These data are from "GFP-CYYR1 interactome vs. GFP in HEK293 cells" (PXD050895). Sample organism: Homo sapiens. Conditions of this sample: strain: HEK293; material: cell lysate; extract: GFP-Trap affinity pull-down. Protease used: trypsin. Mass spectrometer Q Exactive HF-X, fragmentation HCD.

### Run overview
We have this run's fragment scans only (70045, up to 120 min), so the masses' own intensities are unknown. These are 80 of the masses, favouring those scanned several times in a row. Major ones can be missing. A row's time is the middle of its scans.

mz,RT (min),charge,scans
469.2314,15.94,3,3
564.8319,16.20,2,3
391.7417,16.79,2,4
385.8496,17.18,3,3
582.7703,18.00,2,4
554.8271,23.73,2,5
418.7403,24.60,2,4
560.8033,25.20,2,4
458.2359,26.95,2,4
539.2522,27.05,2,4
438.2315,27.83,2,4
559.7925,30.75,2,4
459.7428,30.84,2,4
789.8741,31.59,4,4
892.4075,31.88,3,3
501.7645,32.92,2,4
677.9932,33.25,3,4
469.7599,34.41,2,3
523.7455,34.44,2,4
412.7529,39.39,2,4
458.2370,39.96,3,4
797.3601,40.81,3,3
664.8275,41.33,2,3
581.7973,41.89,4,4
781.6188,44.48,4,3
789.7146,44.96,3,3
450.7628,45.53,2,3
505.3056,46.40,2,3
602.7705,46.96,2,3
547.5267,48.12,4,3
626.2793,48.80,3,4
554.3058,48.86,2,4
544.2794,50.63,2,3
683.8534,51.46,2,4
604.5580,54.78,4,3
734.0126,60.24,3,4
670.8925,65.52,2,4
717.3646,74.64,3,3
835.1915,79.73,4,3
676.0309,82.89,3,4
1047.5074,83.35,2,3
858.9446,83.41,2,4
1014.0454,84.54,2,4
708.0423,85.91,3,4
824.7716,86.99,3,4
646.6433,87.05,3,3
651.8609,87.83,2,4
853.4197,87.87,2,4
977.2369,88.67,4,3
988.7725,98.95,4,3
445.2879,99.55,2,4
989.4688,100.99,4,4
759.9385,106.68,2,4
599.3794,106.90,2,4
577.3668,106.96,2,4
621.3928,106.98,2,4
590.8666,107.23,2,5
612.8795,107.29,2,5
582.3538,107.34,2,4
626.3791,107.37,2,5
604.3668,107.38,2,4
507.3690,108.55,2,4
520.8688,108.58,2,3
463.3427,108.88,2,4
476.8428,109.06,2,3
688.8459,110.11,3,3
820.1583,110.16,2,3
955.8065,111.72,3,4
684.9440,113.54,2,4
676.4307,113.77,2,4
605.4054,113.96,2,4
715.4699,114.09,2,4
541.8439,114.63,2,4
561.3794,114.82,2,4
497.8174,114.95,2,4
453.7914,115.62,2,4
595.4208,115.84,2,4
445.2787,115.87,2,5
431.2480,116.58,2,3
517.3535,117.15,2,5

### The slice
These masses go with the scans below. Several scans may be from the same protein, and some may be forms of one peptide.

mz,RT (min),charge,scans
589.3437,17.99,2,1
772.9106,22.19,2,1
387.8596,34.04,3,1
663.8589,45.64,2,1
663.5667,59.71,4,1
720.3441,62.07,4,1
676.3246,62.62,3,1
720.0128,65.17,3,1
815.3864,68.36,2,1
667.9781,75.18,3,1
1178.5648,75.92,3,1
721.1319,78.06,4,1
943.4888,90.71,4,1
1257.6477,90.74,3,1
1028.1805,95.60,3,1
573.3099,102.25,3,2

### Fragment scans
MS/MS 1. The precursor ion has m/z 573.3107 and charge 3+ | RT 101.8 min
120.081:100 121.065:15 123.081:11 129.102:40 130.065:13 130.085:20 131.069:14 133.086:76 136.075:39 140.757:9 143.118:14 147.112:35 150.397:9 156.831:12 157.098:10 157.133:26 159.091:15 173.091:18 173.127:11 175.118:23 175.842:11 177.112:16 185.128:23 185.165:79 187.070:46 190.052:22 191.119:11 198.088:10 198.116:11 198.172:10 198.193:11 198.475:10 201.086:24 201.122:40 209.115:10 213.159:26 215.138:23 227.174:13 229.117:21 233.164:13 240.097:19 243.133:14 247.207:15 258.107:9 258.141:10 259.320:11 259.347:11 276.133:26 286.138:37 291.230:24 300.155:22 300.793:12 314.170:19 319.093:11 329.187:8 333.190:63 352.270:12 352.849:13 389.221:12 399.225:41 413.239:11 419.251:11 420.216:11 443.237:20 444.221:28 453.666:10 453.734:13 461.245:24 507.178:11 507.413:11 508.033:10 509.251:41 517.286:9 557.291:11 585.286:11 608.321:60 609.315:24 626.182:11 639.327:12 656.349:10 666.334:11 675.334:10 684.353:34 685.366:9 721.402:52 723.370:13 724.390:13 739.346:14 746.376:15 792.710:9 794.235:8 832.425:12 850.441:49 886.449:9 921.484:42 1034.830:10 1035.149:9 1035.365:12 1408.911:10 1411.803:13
Likeliest peptide: LVGEVGELAELFQWK (confidence 99%)
Protein: dCTP pyrophosphatase 1 (DCTPP1, Q9H773)
Peaks accounted for:
120.081	imm. F
129.102	y1-H2O
130.085	y1-NH3
147.112	y1
159.091	imm. W
185.165	a2
213.159	b2
286.138	internal-VGE
300.155	internal-GEL
314.170	internal-ELA
333.190	y2
399.225	b4
443.237	y3-H2O
444.221	y3-NH3
461.245	y3
608.321	y4
666.334	b7-H2O
684.353	b7
721.402	y5
832.425	y6-H2O
850.441	y6
921.484	y7

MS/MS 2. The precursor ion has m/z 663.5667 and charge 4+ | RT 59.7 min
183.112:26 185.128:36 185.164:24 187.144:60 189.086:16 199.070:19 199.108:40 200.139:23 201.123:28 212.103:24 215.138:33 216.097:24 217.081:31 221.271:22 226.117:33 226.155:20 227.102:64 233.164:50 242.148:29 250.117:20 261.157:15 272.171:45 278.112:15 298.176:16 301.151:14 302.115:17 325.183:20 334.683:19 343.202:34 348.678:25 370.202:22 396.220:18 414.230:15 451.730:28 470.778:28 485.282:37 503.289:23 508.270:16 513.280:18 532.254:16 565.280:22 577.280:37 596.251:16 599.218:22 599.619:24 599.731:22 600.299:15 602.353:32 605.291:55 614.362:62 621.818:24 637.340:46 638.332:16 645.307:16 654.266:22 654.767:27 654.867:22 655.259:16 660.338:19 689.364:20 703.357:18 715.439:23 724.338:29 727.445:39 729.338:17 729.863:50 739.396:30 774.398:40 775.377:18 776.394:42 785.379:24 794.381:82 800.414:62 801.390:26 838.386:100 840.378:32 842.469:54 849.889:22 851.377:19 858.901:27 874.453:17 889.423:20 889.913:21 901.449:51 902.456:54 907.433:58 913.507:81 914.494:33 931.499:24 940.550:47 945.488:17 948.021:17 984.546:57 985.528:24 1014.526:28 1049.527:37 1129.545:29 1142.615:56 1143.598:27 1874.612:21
Likeliest peptide: KPGM(ox)FFNPEESELDLTYGNRYK (confidence 99%)
Protein: Glucose-6-phosphate 1-dehydrogenase (G6PD, P11413)
Peaks accounted for:
226.155	b2
301.151	y7³⁺
302.115	internal-PGM(ox)
513.280	b5-CH4SO
565.280	y9²⁺
577.280	b5
596.251	internal-PGM(ox)FF
605.291	y15³⁺
621.818	y10²⁺
637.340	y5
724.338	b6
729.863	y12²⁺
785.379	y13-H2O²⁺
794.381	y13²⁺
800.414	y6
838.386	b7
849.889	y14-H2O²⁺
858.901	y14²⁺
901.449	y7
902.456	y7+i
907.433	y15²⁺
1014.526	y8
1129.545	y9
Another precursor seems to contribute: ALGTAADLGTLAPR (2+), giving b2 185.128, b3 242.148, y2 272.171, b5 414.230, b7 600.299, y6 614.362, y7 727.445, y8 842.469, y9 913.507, y10 984.546, y12 1142.615

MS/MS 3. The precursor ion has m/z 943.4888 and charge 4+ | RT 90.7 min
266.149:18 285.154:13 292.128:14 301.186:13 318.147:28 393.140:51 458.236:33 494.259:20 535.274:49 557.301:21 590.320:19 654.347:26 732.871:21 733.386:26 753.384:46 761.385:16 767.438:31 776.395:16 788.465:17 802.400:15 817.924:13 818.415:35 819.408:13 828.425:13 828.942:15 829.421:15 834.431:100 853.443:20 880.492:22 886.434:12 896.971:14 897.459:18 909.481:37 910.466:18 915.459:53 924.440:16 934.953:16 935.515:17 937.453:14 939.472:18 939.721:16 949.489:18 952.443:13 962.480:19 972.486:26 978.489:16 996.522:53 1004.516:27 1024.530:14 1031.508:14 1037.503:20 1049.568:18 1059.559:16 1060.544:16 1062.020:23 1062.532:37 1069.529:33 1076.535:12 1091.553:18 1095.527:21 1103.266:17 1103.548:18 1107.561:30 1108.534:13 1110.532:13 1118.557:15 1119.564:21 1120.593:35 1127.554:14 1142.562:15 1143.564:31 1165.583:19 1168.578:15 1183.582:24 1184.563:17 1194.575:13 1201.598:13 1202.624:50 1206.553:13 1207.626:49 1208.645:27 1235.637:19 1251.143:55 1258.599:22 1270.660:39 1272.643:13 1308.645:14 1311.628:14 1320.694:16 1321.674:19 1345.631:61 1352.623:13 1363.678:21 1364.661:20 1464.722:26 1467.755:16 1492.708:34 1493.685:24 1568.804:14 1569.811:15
Likeliest peptide: VGQAGLQLLTSSDPPALDSQSAGITGADANFSVWIKR (confidence 90%)
Protein: Protein SGT1 homolog (SUGT1, Q9Y2Z0)
Peaks accounted for:
266.149	internal-PPA
285.154	b3
494.259	internal-PPALD
654.347	b7
732.871	y13²⁺
767.438	b8
788.465	y6
817.924	y15²⁺
834.431	y24³⁺
853.443	y16²⁺
896.971	y17²⁺
1004.516	y19²⁺
1049.568	y8
1062.020	y20²⁺
1118.557	y21²⁺
1202.624	y23²⁺
1235.637	y10
1251.143	y24²⁺
1270.660	b13
1308.645	y25²⁺
1363.678	y12
1464.722	y13

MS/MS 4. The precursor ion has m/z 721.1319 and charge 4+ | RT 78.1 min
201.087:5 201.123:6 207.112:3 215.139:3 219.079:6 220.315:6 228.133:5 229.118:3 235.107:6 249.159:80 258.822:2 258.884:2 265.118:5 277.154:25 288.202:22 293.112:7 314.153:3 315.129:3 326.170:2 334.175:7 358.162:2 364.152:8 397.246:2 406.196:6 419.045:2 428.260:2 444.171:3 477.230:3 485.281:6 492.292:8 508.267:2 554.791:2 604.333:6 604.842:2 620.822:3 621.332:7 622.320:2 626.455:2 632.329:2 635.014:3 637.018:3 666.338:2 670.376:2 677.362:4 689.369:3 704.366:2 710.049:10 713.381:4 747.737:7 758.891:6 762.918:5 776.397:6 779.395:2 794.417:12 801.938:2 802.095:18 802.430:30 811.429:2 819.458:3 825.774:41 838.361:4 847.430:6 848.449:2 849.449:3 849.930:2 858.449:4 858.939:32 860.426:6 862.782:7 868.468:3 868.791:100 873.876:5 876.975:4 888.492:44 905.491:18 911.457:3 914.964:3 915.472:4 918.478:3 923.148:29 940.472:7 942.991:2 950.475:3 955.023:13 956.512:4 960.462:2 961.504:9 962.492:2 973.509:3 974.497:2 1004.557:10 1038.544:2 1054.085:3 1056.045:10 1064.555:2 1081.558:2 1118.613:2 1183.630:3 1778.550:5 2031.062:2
Likeliest peptide: MSINAEEVVVGDLVEVKGGDRIPADLR (confidence 90%)
Protein: Sodium/potassium-transporting ATPase subunit alpha-1 (ATP1A1, P05023)
Peaks accounted for:
219.079	b2
277.154	y5-H2O²⁺
288.202	y2
314.153	b3-H2O
315.129	internal-NAE
358.162	internal-EEV
444.171	internal-NAEE
637.018	y18³⁺
713.381	y13²⁺
762.918	y14²⁺
819.458	y15²⁺
868.468	y16-NH3²⁺
876.975	y16²⁺
888.492	y25³⁺
905.491	y17²⁺
955.023	y18²⁺
1004.557	y19²⁺
1054.085	y20²⁺
1118.613	y21²⁺

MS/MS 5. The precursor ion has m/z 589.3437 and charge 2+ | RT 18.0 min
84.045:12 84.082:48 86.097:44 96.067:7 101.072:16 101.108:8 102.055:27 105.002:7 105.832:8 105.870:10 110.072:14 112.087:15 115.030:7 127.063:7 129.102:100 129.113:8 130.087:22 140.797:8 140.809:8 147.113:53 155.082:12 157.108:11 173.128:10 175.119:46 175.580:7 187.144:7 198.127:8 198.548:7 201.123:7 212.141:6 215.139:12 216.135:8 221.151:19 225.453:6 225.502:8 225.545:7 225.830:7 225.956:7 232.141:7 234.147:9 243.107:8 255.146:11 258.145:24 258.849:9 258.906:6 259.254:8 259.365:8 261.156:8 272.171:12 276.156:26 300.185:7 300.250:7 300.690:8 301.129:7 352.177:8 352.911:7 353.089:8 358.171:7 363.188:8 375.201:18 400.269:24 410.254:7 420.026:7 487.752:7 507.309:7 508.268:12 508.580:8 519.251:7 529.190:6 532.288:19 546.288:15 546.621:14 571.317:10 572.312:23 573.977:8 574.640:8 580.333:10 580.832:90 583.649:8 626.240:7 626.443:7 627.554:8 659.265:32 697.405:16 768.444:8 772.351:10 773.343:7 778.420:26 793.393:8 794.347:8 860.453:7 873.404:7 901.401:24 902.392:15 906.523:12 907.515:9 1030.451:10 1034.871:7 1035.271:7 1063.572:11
Likeliest peptide: GPVRAPAEKPR (confidence 99%)
Protein: GTP cyclohydrolase 1 (GCH1, P30793)
Peaks accounted for:
84.045	imm. E-H2O
84.082	imm. K-NH3
101.108	imm. K
102.055	imm. E
112.087	imm. R-NH3
129.113	imm. R
155.082	b2
157.108	y1-H2O
175.119	y1
232.141	b5-H2O²⁺
255.146	y2-NH3
272.171	y2
400.269	y3
410.254	b4
580.333	precursor-H2O²⁺
580.832	precursor-NH3²⁺
697.405	y6
768.444	y7
778.420	b8
906.523	b9
907.515	y8-NH3

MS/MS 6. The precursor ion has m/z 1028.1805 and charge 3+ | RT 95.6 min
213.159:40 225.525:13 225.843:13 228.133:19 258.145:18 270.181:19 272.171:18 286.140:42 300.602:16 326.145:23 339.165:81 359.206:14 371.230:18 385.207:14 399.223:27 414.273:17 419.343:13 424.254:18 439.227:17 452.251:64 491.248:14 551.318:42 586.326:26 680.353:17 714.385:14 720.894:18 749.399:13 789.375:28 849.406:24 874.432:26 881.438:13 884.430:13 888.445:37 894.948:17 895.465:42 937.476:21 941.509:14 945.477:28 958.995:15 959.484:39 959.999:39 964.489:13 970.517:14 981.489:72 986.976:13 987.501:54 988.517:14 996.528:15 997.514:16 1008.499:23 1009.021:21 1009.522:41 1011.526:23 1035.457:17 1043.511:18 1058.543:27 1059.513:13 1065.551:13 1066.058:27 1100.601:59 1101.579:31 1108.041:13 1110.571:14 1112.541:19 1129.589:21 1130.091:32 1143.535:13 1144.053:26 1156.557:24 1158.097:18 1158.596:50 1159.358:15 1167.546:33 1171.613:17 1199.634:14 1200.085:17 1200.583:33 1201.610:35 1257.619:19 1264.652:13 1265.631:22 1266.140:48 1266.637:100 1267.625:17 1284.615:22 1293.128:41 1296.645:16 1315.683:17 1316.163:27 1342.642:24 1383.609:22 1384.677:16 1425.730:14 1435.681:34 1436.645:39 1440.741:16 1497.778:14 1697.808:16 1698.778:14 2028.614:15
Compared with scan 1, this peptide measures about 1364.61 Da heavier. Recurring here: scan 1's b2 and b4. Moved by the same mass: that scan's y2 to 1697.808 (y15 here).
Likeliest peptide: LVGEVGELAELFQWKTDGEPGPQGWSPR (confidence 99%)
Protein: dCTP pyrophosphatase 1 (DCTPP1, Q9H773)
Peaks accounted for:
213.159	b2
270.181	b3
272.171	y2
286.140	internal-VGE
359.206	y3
371.230	a4
385.207	internal-VGEV
399.223	b4
491.248	y9²⁺
849.406	y15²⁺
884.430	y8
981.489	y9
986.976	y17²⁺
997.514	b10
1043.511	y18²⁺
1108.041	y19²⁺
1143.535	y20²⁺
1167.546	y11
1200.085	y21²⁺
1200.583	y21²⁺+i
1284.615	y23-NH3²⁺
1293.128	y23²⁺
1342.642	y24²⁺
1383.609	y13
1435.681	y26²⁺
1697.808	y15

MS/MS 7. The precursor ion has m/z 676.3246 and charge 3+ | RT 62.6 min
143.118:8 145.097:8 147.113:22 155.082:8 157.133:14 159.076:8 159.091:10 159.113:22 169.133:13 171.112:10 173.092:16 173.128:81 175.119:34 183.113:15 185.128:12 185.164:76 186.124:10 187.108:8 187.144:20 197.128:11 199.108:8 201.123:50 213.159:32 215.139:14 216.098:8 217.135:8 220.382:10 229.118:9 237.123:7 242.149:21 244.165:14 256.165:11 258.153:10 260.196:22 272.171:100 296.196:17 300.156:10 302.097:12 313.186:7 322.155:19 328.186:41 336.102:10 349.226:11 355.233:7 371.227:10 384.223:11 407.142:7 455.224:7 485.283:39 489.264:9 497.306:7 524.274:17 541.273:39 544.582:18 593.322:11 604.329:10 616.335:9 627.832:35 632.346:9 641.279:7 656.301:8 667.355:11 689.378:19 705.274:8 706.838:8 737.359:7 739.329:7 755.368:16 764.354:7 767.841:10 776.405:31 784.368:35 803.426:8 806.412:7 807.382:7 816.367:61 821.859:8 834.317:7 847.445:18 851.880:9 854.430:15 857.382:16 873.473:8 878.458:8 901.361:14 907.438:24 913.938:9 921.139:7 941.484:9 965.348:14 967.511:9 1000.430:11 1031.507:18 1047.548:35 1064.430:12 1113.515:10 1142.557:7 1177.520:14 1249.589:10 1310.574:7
Likeliest peptide: VTIADDYSDPFDAKNDLK (confidence 99%)
Protein: SH2 domain-containing adapter protein B (SHB, Q15464)
Peaks accounted for:
147.113	y1
173.128	a2
183.113	b2-H2O
201.123	b2
260.196	y2
296.196	b3-H2O
300.156	internal-IAD
302.097	internal-ADD
489.264	y4
524.274	y9²⁺
706.838	y12²⁺
764.354	y13²⁺
803.426	y7
821.859	y14²⁺
857.382	y15²⁺
913.938	y16²⁺
1047.548	y9
1249.589	y11
Another precursor seems to contribute: VLDAPGGGSVLVMEHMDM(ox)R (3+), giving y1 175.119, b2 213.159, y2 322.155, b3 328.186, y6 834.317, y8 1064.430, y9 1177.520

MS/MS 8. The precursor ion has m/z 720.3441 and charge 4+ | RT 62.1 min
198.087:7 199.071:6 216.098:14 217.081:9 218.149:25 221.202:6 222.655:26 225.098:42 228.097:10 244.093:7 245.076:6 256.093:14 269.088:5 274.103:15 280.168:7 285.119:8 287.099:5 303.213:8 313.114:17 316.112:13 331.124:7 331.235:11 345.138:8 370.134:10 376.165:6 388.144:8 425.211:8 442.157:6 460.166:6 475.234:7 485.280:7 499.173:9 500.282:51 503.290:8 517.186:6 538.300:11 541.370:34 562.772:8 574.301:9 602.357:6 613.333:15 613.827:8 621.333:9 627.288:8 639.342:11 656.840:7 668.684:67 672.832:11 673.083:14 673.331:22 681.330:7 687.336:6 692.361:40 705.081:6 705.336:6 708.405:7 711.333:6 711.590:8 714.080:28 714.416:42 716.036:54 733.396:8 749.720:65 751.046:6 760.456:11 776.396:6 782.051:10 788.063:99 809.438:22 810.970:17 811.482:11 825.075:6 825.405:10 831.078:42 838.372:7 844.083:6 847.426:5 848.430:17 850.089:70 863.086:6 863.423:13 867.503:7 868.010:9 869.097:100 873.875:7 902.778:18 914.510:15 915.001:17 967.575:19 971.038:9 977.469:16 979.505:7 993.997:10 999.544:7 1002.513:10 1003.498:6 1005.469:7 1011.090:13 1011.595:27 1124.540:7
Likeliest peptide: GDTGGEDTAAPGRFSFSPEPTLEDIRR (confidence 99%)
Protein: dCTP pyrophosphatase 1 (DCTPP1, Q9H773)
Peaks accounted for:
198.087	internal-TGG-H2O
199.071	internal-DT-H2O
216.098	internal-TGG
217.081	internal-DT
222.655	y3²⁺
244.093	internal-GGE
245.076	internal-ED
256.093	b3-H2O
274.103	b3
280.168	y4²⁺
313.114	b4-H2O
331.124	b4
345.138	internal-TGGE
370.134	b5-H2O
388.144	b5
499.173	b6-H2O
500.282	y8²⁺
517.186	b6
613.333	y10²⁺
656.840	y11²⁺
668.684	y17³⁺
692.361	y18³⁺
716.036	y19³⁺
749.720	y20³⁺
788.063	y21³⁺
831.078	y22³⁺
847.426	y14²⁺
850.089	y23³⁺
869.097	y24³⁺
902.778	y25³⁺
993.997	y17-NH3²⁺
999.544	y8
1002.513	y17²⁺
Another precursor seems to contribute: HSSLITPLQAVAQRDPIIAK (3+), giving y2 218.149, b2 225.098, y3 331.235, b4 425.211, b5 538.300, y5 541.370, b6 639.342, y9 1011.595

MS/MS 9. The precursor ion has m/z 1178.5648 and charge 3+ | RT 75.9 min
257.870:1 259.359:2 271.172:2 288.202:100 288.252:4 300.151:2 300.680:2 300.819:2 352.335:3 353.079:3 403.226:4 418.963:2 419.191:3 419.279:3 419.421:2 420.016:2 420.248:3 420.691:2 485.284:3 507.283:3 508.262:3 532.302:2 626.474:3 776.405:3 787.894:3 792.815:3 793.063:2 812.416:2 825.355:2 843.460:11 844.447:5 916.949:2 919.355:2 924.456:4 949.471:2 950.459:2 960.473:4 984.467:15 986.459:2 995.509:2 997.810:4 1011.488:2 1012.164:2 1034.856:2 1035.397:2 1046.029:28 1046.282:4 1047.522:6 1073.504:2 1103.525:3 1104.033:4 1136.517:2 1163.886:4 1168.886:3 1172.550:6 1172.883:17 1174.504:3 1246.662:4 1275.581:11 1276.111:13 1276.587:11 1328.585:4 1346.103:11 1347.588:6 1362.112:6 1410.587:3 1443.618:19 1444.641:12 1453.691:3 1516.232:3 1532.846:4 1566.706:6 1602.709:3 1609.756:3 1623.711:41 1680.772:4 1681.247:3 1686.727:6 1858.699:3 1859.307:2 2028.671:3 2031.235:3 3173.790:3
Likeliest peptide: (ac)-SVAGGEIRGDTGGEDTAAPGRFSFSPEPTLEDIR (confidence 90%)
Protein: dCTP pyrophosphatase 1 (DCTPP1, Q9H773)
Peaks accounted for:
271.172	y2-NH3
288.202	y2
300.151	b3
403.226	y3
419.191	internal-SFSP
812.416	b8
843.460	y7
924.456	y16²⁺
984.467	b10
995.509	y18²⁺
1046.029	y19²⁺
1103.525	y20²⁺
1104.033	y20²⁺+i
1172.550	precursor-H2O³⁺
1172.883	precursor-NH3³⁺
1275.581	y24²⁺
1328.585	b14
1346.103	b27²⁺
1443.618	b15
1623.711	b32²⁺
1686.727	b18

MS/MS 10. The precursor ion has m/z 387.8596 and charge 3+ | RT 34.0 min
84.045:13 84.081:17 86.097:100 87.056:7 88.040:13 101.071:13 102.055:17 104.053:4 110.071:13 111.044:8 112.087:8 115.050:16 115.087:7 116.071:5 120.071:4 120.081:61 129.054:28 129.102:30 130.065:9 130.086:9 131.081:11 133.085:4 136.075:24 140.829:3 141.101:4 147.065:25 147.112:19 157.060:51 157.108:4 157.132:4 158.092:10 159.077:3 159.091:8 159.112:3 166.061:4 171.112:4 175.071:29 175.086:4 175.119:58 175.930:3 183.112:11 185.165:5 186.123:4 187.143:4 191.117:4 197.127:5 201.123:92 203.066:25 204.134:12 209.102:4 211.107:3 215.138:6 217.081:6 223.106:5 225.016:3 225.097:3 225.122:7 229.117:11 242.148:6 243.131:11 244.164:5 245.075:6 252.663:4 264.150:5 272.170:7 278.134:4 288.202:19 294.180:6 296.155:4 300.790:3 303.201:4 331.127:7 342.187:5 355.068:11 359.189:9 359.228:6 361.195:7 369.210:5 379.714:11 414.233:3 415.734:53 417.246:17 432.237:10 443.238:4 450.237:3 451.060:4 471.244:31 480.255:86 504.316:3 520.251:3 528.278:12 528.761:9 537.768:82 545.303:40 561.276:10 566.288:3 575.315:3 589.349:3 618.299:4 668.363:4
Likeliest peptide: SDELREAWR (confidence 99%)
Protein: Glucose-6-phosphate 1-dehydrogenase (G6PD, P11413)
Peaks accounted for:
84.045	imm. E-H2O
86.097	imm. L/I
88.040	imm. D
102.055	imm. E
112.087	imm. R-NH3
157.108	y1-H2O
158.092	y1-NH3
159.091	imm. W
175.071	a2
175.119	y1
203.066	b2
359.189	y5²⁺
361.195	y2
415.734	y6²⁺
432.237	y3
480.255	y7²⁺
528.278	internal-ELRE
528.761	y8-H2O²⁺
537.768	y8²⁺
561.276	y4

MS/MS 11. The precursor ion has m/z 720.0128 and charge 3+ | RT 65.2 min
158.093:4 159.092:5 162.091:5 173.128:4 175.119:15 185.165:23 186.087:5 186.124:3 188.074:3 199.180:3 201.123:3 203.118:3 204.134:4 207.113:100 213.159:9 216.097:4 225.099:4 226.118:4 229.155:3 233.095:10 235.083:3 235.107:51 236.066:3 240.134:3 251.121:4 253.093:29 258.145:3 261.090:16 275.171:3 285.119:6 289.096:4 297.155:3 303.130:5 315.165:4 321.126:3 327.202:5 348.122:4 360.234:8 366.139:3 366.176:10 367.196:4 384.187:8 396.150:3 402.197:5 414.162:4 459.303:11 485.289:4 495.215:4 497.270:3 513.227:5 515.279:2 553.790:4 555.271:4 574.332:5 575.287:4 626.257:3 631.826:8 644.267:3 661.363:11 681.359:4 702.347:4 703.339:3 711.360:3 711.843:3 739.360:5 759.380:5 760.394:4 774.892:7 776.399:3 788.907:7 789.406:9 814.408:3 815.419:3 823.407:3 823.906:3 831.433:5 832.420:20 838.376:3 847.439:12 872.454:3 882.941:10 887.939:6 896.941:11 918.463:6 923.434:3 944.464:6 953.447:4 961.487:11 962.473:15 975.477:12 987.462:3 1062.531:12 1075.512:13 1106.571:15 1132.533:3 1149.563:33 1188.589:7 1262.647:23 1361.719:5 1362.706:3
Likeliest peptide: SFMESGGTVLSTNWSDVGKR (confidence 99%)
Protein: Protein SGT1 homolog (SUGT1, Q9Y2Z0)
Peaks accounted for:
158.093	y1-NH3
159.092	imm. W
173.128	internal-TV-CO
175.119	y1
185.165	internal-VL-CO
186.124	internal-GK
201.123	internal-TV
207.113	a2
213.159	internal-VL
216.097	internal-TN
233.095	internal-ME-CO
235.107	b2
240.134	internal-GTV-H2O
258.145	internal-GTV
261.090	internal-ME
285.119	internal-STN-H2O
303.130	internal-STN
315.165	internal-GGTV
348.122	internal-MES
360.234	y3
459.303	y4
574.332	y5
575.287	y10²⁺
631.826	y11²⁺
661.363	y6
681.359	y12²⁺
760.394	y14²⁺
788.907	y15²⁺
789.406	y15²⁺+i
823.407	y16-H2O²⁺
823.906	y16-NH3²⁺
832.420	y16²⁺
847.439	y7
887.939	y17-H2O²⁺
896.941	y17²⁺
944.464	y8-NH3
953.447	y18-H2O²⁺
961.487	y8
962.473	y18²⁺
1062.531	y9
1132.533	y10-NH3
1149.563	y10
1262.647	y11
1361.719	y12
Another precursor seems to contribute: DHIMEIFSTYGK (2+), giving y2 204.134, b2 253.093, b3 366.176, y3 367.196, b5 626.257, y6 702.347, y9 1075.512, y10 1188.589

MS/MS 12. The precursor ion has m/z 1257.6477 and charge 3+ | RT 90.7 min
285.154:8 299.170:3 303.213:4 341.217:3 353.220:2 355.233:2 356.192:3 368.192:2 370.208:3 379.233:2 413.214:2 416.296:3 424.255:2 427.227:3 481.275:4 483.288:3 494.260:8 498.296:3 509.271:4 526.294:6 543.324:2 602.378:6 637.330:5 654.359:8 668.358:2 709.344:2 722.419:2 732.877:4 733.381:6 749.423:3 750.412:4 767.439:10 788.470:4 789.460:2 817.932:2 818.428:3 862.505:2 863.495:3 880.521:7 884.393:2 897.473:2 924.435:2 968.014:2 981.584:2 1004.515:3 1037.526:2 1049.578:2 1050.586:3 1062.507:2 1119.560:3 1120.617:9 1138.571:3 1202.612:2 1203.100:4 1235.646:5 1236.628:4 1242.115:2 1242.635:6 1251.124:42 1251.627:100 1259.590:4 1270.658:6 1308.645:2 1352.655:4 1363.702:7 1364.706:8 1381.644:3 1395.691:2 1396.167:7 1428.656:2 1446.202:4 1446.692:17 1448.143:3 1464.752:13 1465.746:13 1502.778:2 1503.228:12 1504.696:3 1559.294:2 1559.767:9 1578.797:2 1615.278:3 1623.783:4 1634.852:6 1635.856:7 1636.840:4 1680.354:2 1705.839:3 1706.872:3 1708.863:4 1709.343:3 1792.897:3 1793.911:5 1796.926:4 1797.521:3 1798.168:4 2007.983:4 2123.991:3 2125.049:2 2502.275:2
Same neutral mass as scan 3, at another charge and at about the same time. Recurring here: that scan's y10, y12, y13²⁺, y15²⁺, y19²⁺, y23²⁺, y24²⁺ and y25²⁺.
Likeliest peptide: VGQAGLQLLTSSDPPALDSQSAGITGADANFSVWIKR (confidence 99%)
Protein: Protein SGT1 homolog (SUGT1, Q9Y2Z0)
Peaks accounted for:
285.154	b3
299.170	internal-GLQ
303.213	y2
355.233	internal-LQL
356.192	b4
370.208	internal-QAGL
379.233	internal-PPAL
413.214	b5
416.296	y3
494.260	internal-PPALD
509.271	b6-NH3
526.294	b6
602.378	y4
637.330	b7-NH3
654.359	b7
732.877	y13²⁺
733.381	y13²⁺+i
749.423	b8-H2O
750.412	b8-NH3
767.439	b8
788.470	y6
817.932	y15²⁺
818.428	y15²⁺+i
862.505	b9-H2O
863.495	b9-NH3
880.521	b9
981.584	b10
1004.515	y19²⁺
1049.578	y8
1050.586	b11-H2O
1120.617	y9
1202.612	y23²⁺
1235.646	y10
1242.115	y24-H2O²⁺
1242.635	y24-NH3²⁺
1251.124	y24²⁺
1251.627	precursor-H2O³⁺
1270.658	b13
1308.645	y25²⁺
1363.702	y12
1364.706	y12+i
1395.691	y27²⁺
1446.202	y28²⁺
1464.752	b15
1465.746	b15+i
1502.778	y29²⁺
1559.294	y30²⁺
1634.852	y15
1635.856	y15+i

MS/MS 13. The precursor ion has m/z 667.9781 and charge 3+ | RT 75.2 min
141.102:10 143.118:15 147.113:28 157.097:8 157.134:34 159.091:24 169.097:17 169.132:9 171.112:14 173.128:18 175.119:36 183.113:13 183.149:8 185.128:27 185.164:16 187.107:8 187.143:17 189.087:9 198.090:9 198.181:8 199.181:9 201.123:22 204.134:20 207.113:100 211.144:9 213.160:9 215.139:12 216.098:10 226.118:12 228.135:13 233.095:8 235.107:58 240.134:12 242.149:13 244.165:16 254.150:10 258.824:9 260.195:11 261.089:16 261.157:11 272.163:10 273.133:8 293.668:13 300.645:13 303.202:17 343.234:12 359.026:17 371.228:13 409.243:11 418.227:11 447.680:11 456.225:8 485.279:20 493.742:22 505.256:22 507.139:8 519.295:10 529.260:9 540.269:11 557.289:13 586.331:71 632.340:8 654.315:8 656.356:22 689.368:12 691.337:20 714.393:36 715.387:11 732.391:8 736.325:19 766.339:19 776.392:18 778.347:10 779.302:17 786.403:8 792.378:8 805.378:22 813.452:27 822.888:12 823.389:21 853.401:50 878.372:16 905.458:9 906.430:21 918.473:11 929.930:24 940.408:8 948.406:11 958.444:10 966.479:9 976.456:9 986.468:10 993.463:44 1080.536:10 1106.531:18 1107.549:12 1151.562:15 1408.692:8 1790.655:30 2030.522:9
Against scan 11, the neutral mass is about 156.10 Da lighter. The peaks in common include that scan's b2. Moved by the same mass: that scan's y3 to 204.134 (y2 here), y4 to 303.202 (y3 here), y5 to 418.227 (y4 here), y6 to 505.256 (y5 here), y7 to 691.337 (y6 here).
Likeliest peptide: SFMESGGTVLSTNWSDVGK (confidence 99%)
Protein: Protein SGT1 homolog (SUGT1, Q9Y2Z0)
Peaks accounted for:
147.113	y1
159.091	imm. W
187.107	y2-NH3
204.134	y2
207.113	a2
216.098	internal-GGT
235.107	b2
303.202	y3
371.228	internal-GTVL
418.227	y4
505.256	y5
691.337	y6
779.302	b8-H2O
805.378	y7
878.372	b9-H2O
906.430	y8
993.463	y9
1106.531	y10

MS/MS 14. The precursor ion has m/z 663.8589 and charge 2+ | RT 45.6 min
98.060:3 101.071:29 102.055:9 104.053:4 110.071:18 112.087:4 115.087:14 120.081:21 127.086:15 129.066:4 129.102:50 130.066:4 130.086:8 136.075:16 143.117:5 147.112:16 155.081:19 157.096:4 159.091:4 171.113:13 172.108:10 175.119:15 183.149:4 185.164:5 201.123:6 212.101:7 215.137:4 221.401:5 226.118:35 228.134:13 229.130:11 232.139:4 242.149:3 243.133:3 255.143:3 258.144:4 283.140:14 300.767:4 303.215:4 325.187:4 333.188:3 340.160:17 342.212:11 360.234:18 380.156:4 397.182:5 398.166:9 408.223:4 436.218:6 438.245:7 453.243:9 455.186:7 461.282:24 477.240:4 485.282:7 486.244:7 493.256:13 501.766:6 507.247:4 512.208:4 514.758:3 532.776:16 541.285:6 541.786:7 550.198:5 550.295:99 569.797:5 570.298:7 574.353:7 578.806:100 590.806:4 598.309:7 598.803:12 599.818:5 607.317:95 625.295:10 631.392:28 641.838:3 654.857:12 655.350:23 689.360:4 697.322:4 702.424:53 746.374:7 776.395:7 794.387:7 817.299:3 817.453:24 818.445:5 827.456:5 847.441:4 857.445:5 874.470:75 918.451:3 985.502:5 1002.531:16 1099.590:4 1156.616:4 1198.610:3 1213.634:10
Likeliest peptide: EHASSLASAGLKR (confidence 35%); alternatively HEASSLASAGLKR (confidence 5%)
These differ by one swap of neighbours.
Protein: ERC protein 2 (ERC2, O15083), if the peptide is right
Fragments explained for the first candidate:
102.055	a1
110.071	imm. H
112.087	imm. R-NH3
175.119	y1
303.215	y2
512.208	b5
625.295	b6
631.392	y6
654.857	precursor-H2O²⁺
655.350	precursor-NH3²⁺
702.424	y7

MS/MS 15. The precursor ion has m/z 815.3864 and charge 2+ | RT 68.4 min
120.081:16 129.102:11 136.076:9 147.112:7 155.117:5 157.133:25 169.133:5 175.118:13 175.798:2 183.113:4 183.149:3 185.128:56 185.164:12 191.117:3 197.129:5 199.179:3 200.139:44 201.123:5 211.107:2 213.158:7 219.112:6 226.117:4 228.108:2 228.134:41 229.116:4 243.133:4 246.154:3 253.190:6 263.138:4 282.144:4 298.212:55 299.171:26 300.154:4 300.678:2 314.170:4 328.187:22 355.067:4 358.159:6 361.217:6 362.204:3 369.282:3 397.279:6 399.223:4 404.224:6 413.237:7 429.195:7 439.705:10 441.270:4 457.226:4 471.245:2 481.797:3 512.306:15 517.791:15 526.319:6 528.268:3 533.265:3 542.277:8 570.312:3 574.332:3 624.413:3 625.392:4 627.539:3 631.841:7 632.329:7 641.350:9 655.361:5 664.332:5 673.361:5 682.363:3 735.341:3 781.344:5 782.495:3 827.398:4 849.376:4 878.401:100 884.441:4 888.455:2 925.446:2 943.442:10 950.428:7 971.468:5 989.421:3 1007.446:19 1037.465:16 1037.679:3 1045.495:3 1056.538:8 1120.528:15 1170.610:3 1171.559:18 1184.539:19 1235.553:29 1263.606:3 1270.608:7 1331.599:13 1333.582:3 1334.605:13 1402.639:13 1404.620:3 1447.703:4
Likeliest peptide: NIAFFSTNCVEGTAR (confidence 99%)
Protein: Sodium/potassium-transporting ATPase subunit alpha-1 (ATP1A1, P05023)
Peaks accounted for:
120.081	imm. F
175.118	y1
200.139	a2
211.107	b2-NH3
228.134	b2
246.154	y2
282.144	b3-NH3
299.171	b3
404.224	y4
533.265	y5
632.329	y6
735.341	y7
849.376	y8
878.401	b8-NH3
950.428	y9
1037.465	y10
1184.539	y11
1331.599	y12
1402.639	y13

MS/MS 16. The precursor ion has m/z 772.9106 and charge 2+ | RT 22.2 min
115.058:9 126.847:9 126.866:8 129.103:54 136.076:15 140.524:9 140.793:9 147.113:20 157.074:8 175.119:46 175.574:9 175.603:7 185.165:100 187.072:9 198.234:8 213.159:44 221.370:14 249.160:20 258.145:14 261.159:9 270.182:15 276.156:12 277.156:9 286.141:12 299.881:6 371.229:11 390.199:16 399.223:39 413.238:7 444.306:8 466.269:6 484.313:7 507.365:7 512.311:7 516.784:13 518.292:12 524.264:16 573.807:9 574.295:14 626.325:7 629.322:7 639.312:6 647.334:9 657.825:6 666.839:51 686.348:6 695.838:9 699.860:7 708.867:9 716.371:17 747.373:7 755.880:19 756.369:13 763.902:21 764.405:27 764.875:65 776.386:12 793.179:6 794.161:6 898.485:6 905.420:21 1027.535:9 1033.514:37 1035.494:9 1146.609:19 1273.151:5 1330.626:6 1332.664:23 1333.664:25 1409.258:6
Likeliest peptide: LVGEIKEEEKNEK (confidence 99%)
Protein: Protein SGT1 homolog (SUGT1, Q9Y2Z0)
Peaks accounted for:
129.103	y1-H2O
147.113	y1
185.165	a2
187.072	internal-GE
213.159	b2
258.145	y2-H2O
270.182	b3
276.156	y2
286.141	internal-VGE
371.229	a4
390.199	y3
399.223	b4
484.313	a5
512.311	b5
518.292	y4
573.807	y9²⁺
626.325	b11-H2O²⁺
629.322	y5-H2O
647.334	y5
657.825	y11-H2O²⁺
666.839	y11²⁺
699.860	b12²⁺
716.371	y12²⁺
763.902	precursor-H2O²⁺
764.405	precursor-NH3²⁺
776.386	y6
898.485	b8
905.420	y7
1027.535	b9
1033.514	y8
1146.609	y9
1332.664	y11
1333.664	y11+i

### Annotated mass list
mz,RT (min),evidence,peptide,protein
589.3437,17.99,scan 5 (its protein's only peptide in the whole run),GPVRAPAEKPR,GCH1 (rests on one peptide)
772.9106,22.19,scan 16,LVGEIKEEEKNEK,SUGT1
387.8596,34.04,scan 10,SDELREAWR,G6PD
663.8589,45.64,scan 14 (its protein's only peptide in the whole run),EHASSLASAGLKR (only a guess),"ERC2, if the peptide is right (rests on one peptide)"
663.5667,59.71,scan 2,KPGM(ox)FFNPEESELDLTYGNRYK,G6PD
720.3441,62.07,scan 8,GDTGGEDTAAPGRFSFSPEPTLEDIRR,DCTPP1
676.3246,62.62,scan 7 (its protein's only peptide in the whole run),VTIADDYSDPFDAKNDLK,SHB (rests on one peptide)
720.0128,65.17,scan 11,SFMESGGTVLSTNWSDVGKR,SUGT1
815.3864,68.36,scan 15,NIAFFSTNCVEGTAR,ATP1A1
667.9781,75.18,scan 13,SFMESGGTVLSTNWSDVGK,SUGT1
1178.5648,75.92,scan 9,(ac)-SVAGGEIRGDTGGEDTAAPGRFSFSPEPTLEDIR,DCTPP1
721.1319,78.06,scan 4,MSINAEEVVVGDLVEVKGGDRIPADLR,ATP1A1
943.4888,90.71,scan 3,VGQAGLQLLTSSDPPALDSQSAGITGADANFSVWIKR,SUGT1
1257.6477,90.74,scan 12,VGQAGLQLLTSSDPPALDSQSAGITGADANFSVWIKR,SUGT1
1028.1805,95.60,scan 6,LVGEVGELAELFQWKTDGEPGPQGWSPR,DCTPP1
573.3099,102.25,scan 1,LVGEVGELAELFQWK,DCTPP1

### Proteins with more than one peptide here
- Scans 1, 6, 8 and 9: 4 peptides of dCTP pyrophosphatase 1 (DCTPP1, Q9H773). These scans cover residues 2-36 and 60-87 of its 170 residues.
- Scans 2 and 10: 2 peptides of Glucose-6-phosphate 1-dehydrogenase (G6PD, P11413). These scans cover residues 408-429 and 455-463 of its 515 residues.
- Scans 3, 11, 12, 13 and 16: 4 peptides of Protein SGT1 homolog (SUGT1, Q9Y2Z0). These scans cover residues 117-153, 290-302 and 331-350 of its 365 residues.
- Scans 4 and 15: 2 peptides of Sodium/potassium-transporting ATPase subunit alpha-1 (ATP1A1, P05023). These scans cover residues 178-204 and 241-255 of its 1023 residues.